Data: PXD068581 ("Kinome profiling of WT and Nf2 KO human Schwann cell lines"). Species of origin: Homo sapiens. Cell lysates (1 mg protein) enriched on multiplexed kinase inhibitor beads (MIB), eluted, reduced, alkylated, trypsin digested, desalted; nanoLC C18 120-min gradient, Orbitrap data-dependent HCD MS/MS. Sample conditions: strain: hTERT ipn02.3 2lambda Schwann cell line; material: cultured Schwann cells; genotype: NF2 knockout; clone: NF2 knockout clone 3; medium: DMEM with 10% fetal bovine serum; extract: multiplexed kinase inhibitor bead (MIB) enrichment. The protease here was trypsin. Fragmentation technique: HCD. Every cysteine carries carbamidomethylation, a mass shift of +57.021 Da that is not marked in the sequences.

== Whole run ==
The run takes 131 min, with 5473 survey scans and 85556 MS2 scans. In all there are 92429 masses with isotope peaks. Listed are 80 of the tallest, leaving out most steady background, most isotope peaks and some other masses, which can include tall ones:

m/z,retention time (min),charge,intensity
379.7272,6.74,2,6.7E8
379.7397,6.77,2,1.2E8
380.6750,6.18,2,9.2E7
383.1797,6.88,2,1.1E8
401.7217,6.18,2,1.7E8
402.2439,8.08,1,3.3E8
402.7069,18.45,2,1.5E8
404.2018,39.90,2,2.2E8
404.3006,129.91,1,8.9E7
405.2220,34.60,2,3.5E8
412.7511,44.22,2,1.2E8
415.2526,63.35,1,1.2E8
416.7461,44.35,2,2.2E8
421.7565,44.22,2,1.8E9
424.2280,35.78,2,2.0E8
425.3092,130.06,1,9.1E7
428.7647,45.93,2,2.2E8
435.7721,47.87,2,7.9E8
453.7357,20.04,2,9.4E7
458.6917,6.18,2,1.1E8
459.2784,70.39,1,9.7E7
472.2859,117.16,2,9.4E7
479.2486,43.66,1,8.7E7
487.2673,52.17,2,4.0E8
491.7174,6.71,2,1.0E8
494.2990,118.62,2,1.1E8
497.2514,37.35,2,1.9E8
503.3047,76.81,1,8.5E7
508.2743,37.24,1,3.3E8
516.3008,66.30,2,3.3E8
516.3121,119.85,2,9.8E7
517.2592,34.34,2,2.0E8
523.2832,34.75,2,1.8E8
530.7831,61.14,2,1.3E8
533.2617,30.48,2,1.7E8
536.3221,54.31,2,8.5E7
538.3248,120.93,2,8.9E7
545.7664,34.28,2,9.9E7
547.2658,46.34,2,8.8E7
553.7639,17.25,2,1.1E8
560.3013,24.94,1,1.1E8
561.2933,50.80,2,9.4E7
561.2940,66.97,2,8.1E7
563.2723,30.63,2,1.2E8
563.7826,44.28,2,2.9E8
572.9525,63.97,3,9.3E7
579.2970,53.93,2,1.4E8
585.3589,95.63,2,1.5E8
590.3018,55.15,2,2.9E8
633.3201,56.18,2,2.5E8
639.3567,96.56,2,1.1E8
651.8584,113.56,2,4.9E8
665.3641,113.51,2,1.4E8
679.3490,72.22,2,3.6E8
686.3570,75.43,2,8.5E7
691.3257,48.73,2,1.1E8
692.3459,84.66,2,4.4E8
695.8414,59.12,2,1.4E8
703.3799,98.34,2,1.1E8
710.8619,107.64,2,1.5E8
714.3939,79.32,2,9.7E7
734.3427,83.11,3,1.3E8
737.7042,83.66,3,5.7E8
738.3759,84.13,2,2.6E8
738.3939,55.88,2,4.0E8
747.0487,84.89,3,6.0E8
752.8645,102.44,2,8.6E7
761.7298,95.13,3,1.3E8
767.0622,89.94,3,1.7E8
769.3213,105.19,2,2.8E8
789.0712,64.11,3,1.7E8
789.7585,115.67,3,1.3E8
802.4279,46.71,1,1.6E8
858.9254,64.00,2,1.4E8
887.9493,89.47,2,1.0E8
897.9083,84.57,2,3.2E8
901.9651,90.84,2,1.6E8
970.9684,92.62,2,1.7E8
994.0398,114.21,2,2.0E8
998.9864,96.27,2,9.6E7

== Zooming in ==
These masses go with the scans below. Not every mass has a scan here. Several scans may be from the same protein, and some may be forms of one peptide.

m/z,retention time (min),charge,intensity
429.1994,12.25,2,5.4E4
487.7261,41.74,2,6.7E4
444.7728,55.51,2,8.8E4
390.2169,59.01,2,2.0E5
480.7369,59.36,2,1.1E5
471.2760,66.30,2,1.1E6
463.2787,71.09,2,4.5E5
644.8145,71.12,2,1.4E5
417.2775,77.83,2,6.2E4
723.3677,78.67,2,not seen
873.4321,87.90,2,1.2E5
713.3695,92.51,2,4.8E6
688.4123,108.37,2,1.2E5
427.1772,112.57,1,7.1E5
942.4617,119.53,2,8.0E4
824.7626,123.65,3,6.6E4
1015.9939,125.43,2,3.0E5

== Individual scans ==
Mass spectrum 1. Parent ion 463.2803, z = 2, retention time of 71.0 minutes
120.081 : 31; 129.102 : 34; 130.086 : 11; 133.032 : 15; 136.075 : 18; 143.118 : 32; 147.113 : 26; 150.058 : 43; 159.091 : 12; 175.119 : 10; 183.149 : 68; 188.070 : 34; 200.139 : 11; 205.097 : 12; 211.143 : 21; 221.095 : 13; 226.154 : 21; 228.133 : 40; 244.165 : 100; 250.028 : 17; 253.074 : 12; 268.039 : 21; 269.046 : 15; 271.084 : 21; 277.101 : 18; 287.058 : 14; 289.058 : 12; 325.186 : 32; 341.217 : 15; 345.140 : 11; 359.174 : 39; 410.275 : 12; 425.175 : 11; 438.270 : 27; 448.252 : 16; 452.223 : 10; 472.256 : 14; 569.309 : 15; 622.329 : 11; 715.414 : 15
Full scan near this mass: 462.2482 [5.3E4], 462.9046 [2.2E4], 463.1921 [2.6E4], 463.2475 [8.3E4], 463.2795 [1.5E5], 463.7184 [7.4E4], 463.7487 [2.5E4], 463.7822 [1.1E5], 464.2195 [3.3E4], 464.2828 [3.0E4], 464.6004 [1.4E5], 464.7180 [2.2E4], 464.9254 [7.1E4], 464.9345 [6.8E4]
Ions assigned:
- 147.11: y1
- 244.17: y2
- 715.41: y6
- 211.14: b2
- 325.19: b3
- 438.27: b4
- 569.31: b5
- 129.10: y1-H2O
- 130.09: y1-NH3
- 226.15: y2-H2O
- 183.15: a2
- 410.28: a4
- 341.22: internal LNI
- 359.17: internal NIM
- 472.26: internal LNIM
Possible peptides:
* PLNIMIPK (prob. 99%)
Source protein: Transportin-1 (TNPO1, Q92973) (or a close relative)

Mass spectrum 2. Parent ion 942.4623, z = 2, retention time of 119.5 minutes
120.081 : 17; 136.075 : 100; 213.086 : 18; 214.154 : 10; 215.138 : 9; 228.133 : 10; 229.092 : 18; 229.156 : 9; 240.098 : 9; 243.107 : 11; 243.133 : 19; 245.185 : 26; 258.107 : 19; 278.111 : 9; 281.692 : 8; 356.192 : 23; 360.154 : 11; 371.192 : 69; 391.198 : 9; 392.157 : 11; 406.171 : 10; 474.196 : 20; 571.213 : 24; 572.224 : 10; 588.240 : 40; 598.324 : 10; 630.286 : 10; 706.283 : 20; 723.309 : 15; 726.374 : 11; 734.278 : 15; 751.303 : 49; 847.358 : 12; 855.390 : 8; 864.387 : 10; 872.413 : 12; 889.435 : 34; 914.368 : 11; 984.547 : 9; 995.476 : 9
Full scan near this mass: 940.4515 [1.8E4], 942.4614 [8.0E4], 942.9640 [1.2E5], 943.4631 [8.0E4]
Ions assigned:
- 245.19: y2
- 995.48: y8
- 243.13: b2
- 371.19: b3
- 598.32: b5
- 726.37: b6
- 889.44: b7
- 872.41: b7-NH3
- 215.14: a2
- 213.09: internal PD
- 228.13: internal LN
- 229.09: internal NN
- 240.10: internal EQ-H2O
- 243.11: internal NQ
- 258.11: internal EQ
- 278.11: internal NY
- 356.19: internal QLN
- 360.15: internal PDF
- 391.20: internal NYL
- 392.16: internal NNY
- 406.17: internal NQY
- 474.20: internal PDFN
- 588.24: internal PDFNN
- 751.30: internal PDFNNY
- 120.08: F immonium
- 136.08: Y immonium
Possible peptides:
* LEQLNQYPDFNNYLI (prob. 85%)
Source protein: Transportin-1 (TNPO1, Q92973)

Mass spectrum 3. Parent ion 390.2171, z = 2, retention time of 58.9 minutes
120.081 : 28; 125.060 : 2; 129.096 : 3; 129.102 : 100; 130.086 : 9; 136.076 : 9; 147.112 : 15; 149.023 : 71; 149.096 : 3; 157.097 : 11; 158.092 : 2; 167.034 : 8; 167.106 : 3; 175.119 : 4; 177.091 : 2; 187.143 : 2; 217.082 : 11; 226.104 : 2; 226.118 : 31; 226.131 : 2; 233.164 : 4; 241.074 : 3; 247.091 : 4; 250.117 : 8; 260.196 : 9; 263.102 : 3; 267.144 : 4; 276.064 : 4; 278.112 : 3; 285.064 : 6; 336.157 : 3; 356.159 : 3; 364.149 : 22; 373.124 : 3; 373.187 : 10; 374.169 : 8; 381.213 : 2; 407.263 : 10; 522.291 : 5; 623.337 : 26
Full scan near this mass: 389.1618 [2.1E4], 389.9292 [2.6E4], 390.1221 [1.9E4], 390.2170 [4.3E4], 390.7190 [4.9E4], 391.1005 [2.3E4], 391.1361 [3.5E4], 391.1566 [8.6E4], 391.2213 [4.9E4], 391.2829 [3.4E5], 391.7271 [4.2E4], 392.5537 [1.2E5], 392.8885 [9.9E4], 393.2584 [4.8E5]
Ions assigned:
- 147.11: y1
- 260.20: y2
- 407.26: y3
- 522.29: y4
- 623.34: y5
- 157.10: b2
- 130.09: y1-NH3
- 129.10: a2
- 381.21: precursor-H2O++
- 217.08: internal TD
- 263.10: internal DF
- 364.15: internal TDF
- 120.08: F immonium
Possible peptides:
* GVTDFIK (prob. 99%)
Source protein: Transportin-1 (TNPO1, Q92973)

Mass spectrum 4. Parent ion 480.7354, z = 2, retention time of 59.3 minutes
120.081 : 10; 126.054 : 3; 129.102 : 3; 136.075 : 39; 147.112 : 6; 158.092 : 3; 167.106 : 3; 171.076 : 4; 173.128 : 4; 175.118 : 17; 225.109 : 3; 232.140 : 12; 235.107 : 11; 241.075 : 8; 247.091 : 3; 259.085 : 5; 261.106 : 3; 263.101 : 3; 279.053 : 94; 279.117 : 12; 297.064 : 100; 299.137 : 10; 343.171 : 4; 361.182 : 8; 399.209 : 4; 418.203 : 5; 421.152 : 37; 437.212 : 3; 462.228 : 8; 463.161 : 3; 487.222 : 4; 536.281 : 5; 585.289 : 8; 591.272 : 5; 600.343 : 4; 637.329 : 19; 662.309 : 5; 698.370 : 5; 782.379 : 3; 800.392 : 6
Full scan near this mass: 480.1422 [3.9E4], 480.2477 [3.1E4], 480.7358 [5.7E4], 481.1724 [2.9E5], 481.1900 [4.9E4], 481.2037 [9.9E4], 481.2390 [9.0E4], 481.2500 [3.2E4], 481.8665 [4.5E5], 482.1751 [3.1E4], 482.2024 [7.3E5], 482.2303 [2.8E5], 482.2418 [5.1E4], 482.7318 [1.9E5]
Ions assigned:
- 175.12: y1
- 399.21: y3
- 585.29: y4
- 698.37: y5
- 263.10: b2
- 158.09: y1-NH3
- 235.11: a2
- 120.08: F immonium
Possible peptides:
* DFLWSHR (prob. 90%)
Source protein: Phosphatidylinositol 4,5-bisphosphate 3-kinase catalytic subunit alpha isoform (PIK3CA, P42336)

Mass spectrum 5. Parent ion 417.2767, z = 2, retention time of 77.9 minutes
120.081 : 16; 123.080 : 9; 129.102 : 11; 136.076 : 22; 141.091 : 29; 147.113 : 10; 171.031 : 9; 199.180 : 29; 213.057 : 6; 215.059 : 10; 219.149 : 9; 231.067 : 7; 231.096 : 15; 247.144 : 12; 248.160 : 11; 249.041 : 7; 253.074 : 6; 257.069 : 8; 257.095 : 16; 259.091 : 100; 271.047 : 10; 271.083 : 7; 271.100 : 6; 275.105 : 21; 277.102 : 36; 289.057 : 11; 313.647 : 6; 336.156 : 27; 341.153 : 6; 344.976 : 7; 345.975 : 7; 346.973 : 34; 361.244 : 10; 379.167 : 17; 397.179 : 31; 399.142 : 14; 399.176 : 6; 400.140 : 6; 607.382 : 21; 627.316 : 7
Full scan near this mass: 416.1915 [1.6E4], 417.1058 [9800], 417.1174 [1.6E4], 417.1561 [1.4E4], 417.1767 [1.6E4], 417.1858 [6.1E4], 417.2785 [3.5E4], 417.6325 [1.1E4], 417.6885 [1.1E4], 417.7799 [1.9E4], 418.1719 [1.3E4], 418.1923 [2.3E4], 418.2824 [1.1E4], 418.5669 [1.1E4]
Ions assigned:
- 147.11: y1
- 248.16: y2
- 361.24: y3
- 607.38: y5
- 129.10: y1-H2O
- 199.18: a2
- 120.08: F immonium
Possible peptides:
* LIFVLTK (prob. 70%)
Source protein: Transportin-1 (TNPO1, Q92973) (or a close relative), if the peptide is right

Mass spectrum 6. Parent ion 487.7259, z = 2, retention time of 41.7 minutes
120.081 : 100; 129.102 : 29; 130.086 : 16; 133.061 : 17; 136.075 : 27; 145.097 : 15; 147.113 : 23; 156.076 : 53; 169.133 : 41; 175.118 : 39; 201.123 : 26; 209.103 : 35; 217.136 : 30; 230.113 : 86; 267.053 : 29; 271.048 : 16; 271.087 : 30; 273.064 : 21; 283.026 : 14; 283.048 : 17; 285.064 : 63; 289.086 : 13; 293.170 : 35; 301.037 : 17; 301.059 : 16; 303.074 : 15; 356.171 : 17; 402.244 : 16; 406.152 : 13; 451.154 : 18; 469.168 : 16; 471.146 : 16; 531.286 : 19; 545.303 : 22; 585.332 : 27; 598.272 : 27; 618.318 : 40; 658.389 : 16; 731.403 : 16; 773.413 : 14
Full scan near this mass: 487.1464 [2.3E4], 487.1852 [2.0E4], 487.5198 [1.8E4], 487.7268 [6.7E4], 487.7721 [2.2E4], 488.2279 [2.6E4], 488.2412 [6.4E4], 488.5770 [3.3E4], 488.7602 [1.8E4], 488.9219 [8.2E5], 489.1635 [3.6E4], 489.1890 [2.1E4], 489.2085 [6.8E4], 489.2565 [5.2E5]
Ions assigned:
- 133.06: y1
- 230.11: y2
- 209.10: b2
- 356.17: b3
- 598.27: b5
- 120.08: F immonium
Possible peptides:
* AHFQNFPN (prob. 95%)
Source protein: Transportin-1 (TNPO1, Q92973)

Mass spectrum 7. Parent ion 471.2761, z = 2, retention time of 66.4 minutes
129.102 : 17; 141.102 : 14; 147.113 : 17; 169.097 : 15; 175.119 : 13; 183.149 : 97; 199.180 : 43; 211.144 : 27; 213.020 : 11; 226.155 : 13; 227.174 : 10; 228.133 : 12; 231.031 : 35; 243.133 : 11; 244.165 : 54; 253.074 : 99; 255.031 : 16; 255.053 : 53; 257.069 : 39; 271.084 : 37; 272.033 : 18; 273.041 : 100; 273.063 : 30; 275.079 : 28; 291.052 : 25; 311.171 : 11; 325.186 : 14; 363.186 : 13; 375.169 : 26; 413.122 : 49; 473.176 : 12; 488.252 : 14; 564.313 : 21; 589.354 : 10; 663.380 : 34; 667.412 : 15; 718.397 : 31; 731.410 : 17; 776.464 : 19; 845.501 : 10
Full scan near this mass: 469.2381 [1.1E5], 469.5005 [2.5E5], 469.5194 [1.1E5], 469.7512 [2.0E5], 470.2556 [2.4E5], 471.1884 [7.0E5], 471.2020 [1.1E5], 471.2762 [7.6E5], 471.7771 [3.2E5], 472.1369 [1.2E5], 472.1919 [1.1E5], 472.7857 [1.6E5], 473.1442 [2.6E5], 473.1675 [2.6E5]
Relative to scan 1, this peptide measures about 15.99 Da heavier. Recurring here: that scan's b2, b3, y1 and y2. Moved by the same mass: that scan's y6 to 731.41.
Ions assigned:
- 147.11: y1
- 244.17: y2
- 731.41: y6
- 211.14: b2
- 325.19: b3
- 129.10: y1-H2O
- 226.16: y2-H2O
- 667.41: y6-CH4SO
- 183.15: a2
Possible peptides:
* PLNIM[Oxidation]IPK (prob. 60%)
Source protein: Transportin-1 (TNPO1, Q92973) (or a close relative), if the peptide is right

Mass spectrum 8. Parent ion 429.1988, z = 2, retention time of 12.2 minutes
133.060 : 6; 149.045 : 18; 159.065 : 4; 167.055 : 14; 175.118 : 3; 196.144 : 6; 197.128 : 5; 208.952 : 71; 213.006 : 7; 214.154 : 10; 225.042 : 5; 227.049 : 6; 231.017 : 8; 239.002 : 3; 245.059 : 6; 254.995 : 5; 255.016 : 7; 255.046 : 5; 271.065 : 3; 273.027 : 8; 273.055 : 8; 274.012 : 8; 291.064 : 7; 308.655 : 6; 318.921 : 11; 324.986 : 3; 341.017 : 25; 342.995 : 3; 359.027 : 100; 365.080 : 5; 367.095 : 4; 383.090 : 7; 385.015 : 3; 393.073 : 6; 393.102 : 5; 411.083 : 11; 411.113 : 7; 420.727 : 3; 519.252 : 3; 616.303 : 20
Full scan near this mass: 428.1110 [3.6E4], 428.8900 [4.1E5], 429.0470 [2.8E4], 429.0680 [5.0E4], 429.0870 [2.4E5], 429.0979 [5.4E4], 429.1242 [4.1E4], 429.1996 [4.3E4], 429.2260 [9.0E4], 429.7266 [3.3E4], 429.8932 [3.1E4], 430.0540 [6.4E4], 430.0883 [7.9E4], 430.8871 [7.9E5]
Ions assigned:
- 133.06: y1
Possible peptides:
* SHAVACVN (prob. 30%)
Source protein: Transportin-1 (TNPO1, Q92973), if the peptide is right

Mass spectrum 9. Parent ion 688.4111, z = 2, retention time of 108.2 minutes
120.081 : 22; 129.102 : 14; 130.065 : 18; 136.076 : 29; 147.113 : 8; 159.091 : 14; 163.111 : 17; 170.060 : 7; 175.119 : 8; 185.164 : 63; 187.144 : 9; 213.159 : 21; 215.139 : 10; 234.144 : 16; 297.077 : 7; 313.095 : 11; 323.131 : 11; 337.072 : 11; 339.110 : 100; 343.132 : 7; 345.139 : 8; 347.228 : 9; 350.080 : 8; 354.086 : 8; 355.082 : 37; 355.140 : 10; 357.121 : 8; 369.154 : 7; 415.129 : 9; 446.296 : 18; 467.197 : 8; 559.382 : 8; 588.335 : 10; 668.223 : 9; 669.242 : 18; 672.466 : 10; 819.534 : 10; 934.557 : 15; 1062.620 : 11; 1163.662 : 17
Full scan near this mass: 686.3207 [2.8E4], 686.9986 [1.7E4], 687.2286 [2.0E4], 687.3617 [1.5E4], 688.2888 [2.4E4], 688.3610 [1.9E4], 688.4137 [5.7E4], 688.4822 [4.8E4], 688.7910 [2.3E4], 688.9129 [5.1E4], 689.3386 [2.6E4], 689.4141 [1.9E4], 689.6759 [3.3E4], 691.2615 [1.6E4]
Ions assigned:
- 147.11: y1
- 234.14: y2
- 347.23: y3
- 446.30: y4
- 559.38: y5
- 672.47: y6
- 819.53: y7
- 934.56: y8
- 1062.62: y9
- 1163.66: y10
- 213.16: b2
- 129.10: y1-H2O
- 185.16: a2
- 345.14: internal TQD
- 120.08: F immonium
Possible peptides:
* VLTQDFLIVISK (prob. 99%)
Source protein: Phosphatidylinositol 4,5-bisphosphate 3-kinase catalytic subunit alpha isoform (PIK3CA, P42336)

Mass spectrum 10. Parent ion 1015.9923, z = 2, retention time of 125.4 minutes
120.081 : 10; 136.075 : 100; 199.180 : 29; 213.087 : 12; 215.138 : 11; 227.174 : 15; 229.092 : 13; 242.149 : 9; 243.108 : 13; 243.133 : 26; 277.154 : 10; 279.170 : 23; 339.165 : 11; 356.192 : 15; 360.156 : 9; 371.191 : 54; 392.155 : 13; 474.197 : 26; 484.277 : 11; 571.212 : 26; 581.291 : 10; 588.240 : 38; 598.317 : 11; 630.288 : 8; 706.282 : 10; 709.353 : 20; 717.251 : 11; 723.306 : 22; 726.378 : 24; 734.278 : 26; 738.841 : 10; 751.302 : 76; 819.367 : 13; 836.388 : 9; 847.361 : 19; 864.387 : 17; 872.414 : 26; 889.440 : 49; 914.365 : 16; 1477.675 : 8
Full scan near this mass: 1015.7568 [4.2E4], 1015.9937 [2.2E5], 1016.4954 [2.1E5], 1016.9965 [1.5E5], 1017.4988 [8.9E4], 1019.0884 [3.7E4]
Against scan 2, this peptide measures about 147.06 Da heavier. Shared peaks include that scan's b2, b3, b5, b6 and b7.
Ions assigned:
- 279.17: y2
- 243.13: b2
- 371.19: b3
- 484.28: b4
- 598.32: b5
- 726.38: b6
- 889.44: b7
- 581.29: b5-NH3
- 709.35: b6-NH3
- 872.41: b7-NH3
- 215.14: a2
- 199.18: internal LI-CO
- 213.09: internal PD
- 227.17: internal LI
- 229.09: internal NN
- 242.15: internal QL
- 243.11: internal NQ
- 277.15: internal YL
- 356.19: internal QLN
- 360.16: internal PDF
- 392.16: internal NNY
- 474.20: internal PDFN
- 588.24: internal PDFNN
- 751.30: internal PDFNNY
- 120.08: F immonium
- 136.08: Y immonium
Possible peptides:
* LEQLNQYPDFNNYLIF (prob. 90%)
Source protein: Transportin-1 (TNPO1, Q92973)

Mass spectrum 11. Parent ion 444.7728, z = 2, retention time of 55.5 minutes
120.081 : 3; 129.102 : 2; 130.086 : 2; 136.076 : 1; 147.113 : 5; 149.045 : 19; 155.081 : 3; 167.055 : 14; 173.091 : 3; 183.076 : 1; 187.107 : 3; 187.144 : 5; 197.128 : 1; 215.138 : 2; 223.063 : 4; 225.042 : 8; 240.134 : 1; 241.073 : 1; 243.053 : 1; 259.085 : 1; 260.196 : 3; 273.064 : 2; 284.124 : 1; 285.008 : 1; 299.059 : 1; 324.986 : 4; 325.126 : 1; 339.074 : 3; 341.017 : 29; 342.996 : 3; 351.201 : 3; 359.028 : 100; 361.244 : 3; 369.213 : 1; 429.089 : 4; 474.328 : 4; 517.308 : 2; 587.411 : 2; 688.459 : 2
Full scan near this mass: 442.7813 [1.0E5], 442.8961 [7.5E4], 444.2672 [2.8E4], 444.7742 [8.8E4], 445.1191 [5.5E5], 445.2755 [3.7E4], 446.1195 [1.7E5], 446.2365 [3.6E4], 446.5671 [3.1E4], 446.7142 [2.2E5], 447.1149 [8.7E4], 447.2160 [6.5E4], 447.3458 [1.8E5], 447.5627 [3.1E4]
Ions assigned:
- 147.11: y1
- 260.20: y2
- 361.24: y3
- 474.33: y4
- 587.41: y5
- 688.46: y6
- 129.10: y1-H2O
- 130.09: y1-NH3
- 183.08: b2-H2O
- 284.12: b3-H2O
- 173.09: a2
Possible peptides:
* EATLITIK (prob. 90%)
Source protein: Phosphatidylinositol 4,5-bisphosphate 3-kinase catalytic subunit alpha isoform (PIK3CA, P42336)

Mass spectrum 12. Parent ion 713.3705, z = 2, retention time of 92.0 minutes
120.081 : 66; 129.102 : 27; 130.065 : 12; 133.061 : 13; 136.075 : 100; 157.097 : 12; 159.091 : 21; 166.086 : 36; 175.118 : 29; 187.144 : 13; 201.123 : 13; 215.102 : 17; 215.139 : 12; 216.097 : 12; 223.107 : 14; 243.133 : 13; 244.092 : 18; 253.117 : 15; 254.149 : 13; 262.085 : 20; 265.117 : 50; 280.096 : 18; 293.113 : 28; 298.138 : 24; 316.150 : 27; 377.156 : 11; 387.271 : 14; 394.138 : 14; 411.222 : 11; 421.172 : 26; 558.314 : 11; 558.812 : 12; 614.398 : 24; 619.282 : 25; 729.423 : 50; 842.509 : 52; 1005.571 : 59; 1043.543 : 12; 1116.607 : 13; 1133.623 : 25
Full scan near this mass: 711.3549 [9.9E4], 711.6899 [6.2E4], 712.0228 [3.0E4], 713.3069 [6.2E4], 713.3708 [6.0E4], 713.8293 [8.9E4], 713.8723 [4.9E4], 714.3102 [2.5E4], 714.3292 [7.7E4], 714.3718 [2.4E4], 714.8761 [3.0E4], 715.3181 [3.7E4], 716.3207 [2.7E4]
Ions assigned:
- 175.12: y1
- 387.27: y3
- 614.40: y5
- 729.42: y6
- 842.51: y7
- 1005.57: y8
- 1133.62: y9
- 293.11: b2
- 421.17: b3
- 1116.61: y9-NH3
- 558.31: y9-H2O++
- 265.12: a2
- 136.08: Y immonium
- 558.81: y9-H2O++ 13C
Possible peptides:
* YEQYLDNLLVR (prob. 99%)
Source protein: Phosphatidylinositol 4,5-bisphosphate 3-kinase catalytic subunit alpha isoform (PIK3CA, P42336)

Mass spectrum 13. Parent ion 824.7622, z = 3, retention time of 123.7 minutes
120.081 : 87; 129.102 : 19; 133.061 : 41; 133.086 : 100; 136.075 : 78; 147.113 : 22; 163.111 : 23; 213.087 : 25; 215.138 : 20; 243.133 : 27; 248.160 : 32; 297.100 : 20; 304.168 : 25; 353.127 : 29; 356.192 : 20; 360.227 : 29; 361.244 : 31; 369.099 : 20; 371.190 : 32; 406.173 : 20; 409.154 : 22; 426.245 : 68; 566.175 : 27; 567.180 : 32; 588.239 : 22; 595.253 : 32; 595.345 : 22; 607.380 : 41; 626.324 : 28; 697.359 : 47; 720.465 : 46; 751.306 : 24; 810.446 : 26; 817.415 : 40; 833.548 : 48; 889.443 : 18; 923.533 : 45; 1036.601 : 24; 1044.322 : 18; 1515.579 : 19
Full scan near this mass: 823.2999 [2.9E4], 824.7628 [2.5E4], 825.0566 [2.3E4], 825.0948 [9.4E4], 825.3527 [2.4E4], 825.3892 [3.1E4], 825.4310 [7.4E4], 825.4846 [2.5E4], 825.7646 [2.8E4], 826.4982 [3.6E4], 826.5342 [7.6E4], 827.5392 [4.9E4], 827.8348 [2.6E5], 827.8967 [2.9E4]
Relative to scan 10, this peptide measures about 441.29 Da heavier. The peaks in common include scan 10's b2, b3 and b7. Moved by the same mass: scan 10's y2 to 720.47 (y6 here).
Ions assigned:
- 147.11: y1
- 248.16: y2
- 361.24: y3
- 607.38: y5
- 720.47: y6
- 833.55: y7
- 243.13: b2
- 371.19: b3
- 889.44: b7
- 129.10: y1-H2O
- 215.14: a2
- 356.19: internal QLN
- 360.23: internal IFV
- 406.17: internal NQY
- 588.24: internal PDFNN
- 751.31: internal PDFNNY
- 120.08: F immonium
- 136.08: Y immonium
Possible peptides:
* LEQLNQYPDFNNYLIFVLTK (prob. 90%)
Source protein: Transportin-1 (TNPO1, Q92973)

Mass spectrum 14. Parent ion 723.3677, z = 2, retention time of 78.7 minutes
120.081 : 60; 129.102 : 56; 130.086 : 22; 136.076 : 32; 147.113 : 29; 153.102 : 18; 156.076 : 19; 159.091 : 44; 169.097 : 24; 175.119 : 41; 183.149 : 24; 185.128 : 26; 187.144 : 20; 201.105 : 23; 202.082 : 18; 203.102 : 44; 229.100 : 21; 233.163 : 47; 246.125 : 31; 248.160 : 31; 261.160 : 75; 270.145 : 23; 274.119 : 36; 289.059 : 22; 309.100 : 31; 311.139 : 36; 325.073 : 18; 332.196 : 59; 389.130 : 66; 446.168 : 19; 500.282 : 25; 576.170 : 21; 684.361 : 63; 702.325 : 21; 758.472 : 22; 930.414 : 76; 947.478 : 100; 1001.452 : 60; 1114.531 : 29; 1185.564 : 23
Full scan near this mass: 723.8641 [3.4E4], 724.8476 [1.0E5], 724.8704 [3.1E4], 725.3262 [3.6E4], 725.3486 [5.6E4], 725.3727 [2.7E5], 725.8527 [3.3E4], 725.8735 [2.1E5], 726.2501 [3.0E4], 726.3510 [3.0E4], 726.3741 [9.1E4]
Ions assigned:
- 175.12: y1
- 500.28: y4
- 930.41: y8
- 1001.45: y9
- 1114.53: y10
- 1185.56: y11
- 261.16: b2
- 332.20: b3
- 233.16: a2
- 120.08: F immonium
Possible peptides:
* LFALAGDEEPEVR (prob. 99%)
Source protein: Transportin-1 (TNPO1, Q92973)

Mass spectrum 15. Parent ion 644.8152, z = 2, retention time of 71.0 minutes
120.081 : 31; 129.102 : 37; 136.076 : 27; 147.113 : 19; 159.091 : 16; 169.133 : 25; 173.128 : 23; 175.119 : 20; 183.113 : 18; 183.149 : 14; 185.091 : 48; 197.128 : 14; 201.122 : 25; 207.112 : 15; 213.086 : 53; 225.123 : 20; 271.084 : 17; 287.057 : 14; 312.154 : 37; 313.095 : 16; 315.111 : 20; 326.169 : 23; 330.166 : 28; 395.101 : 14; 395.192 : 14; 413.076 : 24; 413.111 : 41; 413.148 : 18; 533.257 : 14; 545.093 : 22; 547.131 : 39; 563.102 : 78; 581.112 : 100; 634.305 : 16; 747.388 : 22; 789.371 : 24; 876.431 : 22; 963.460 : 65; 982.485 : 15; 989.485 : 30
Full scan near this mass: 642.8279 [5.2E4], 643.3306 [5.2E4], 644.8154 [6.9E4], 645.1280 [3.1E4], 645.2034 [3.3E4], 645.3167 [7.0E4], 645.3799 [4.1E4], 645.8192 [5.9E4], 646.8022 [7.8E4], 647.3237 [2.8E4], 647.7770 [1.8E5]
Ions assigned:
- 147.11: y1
- 533.26: y4
- 634.31: y5
- 747.39: y6
- 876.43: y7
- 963.46: y8
- 213.09: b2
- 326.17: b3
- 129.10: y1-H2O
- 395.19: b4-H2O
- 185.09: a2
- 312.15: internal LSE-H2O
- 330.17: internal LSE
Possible peptides:
* DPLSEITEQEK (prob. 99%)
Source protein: Phosphatidylinositol 4,5-bisphosphate 3-kinase catalytic subunit alpha isoform (PIK3CA, P42336)

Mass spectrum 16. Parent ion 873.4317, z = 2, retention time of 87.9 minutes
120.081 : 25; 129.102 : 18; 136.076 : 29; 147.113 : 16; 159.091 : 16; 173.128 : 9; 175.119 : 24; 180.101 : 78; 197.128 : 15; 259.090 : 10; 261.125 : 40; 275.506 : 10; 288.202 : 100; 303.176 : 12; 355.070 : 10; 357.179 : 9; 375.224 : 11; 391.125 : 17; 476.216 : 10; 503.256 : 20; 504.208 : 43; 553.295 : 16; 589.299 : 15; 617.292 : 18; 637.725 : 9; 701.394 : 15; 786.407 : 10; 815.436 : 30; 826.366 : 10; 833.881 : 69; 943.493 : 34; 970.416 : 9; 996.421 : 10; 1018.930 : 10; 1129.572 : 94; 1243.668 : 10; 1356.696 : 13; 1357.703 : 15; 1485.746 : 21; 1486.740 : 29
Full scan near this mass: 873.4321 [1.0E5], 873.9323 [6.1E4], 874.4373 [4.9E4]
Ions assigned:
- 175.12: y1
- 288.20: y2
- 701.39: y6
- 815.44: y7
- 943.49: y8
- 1129.57: y9
- 1356.70: y11
- 1485.75: y12
- 261.13: b2
- 504.21: b4
- 617.29: b5
- 197.13: b2-CH4SO
- 553.30: b5-CH4SO
- 476.22: a4
- 589.30: a5
- 357.18: internal ENI
- 391.13: internal M[Oxidation]EN
- 159.09: W immonium
- 1357.70: y11 13C
- 1486.74: y12 13C
Possible peptides:
* IM[Oxidation]ENIWQNQGLDLR (prob. 99%)
Source protein: Phosphatidylinositol 4,5-bisphosphate 3-kinase catalytic subunit alpha isoform (PIK3CA, P42336)

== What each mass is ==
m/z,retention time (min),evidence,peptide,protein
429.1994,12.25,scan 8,SHAVACVN (only a guess),"TNPO1, if the peptide is right"
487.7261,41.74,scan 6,AHFQNFPN,TNPO1
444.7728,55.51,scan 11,EATLITIK,PIK3CA
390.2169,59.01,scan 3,GVTDFIK,TNPO1
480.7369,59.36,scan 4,DFLWSHR,PIK3CA
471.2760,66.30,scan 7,PLNIM[Oxidation]IPK (uncertain),"TNPO1 (or a close relative), if the peptide is right"
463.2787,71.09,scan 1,PLNIMIPK,TNPO1 (or a close relative)
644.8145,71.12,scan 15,DPLSEITEQEK,PIK3CA
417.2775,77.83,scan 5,LIFVLTK (uncertain),"TNPO1 (or a close relative), if the peptide is right"
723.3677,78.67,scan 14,LFALAGDEEPEVR,TNPO1
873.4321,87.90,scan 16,IM[Oxidation]ENIWQNQGLDLR,PIK3CA
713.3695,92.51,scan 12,YEQYLDNLLVR,PIK3CA
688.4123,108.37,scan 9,VLTQDFLIVISK,PIK3CA
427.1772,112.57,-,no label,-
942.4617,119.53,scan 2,LEQLNQYPDFNNYLI,TNPO1
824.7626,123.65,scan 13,LEQLNQYPDFNNYLIFVLTK,TNPO1
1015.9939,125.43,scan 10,LEQLNQYPDFNNYLIF,TNPO1

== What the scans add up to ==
- Scans 1, 2, 3, 6, 10, 13 and 14: 7 peptides of Transportin-1 (TNPO1, Q92973). These scans cover residues 45-64, 86-100, 179-186 and 228-240 of its 898 residues. 1 of the peptides could also come from a close relative. Scans 5, 7 and 8 may belong here too.
- Scans 4, 9, 11, 12, 15 and 16: 6 peptides of Phosphatidylinositol 4,5-bisphosphate 3-kinase catalytic subunit alpha isoform (PIK3CA, P42336). These scans cover residues 39-46, 538-555, 641-651, 819-832 and 955-966 of its 1068 residues.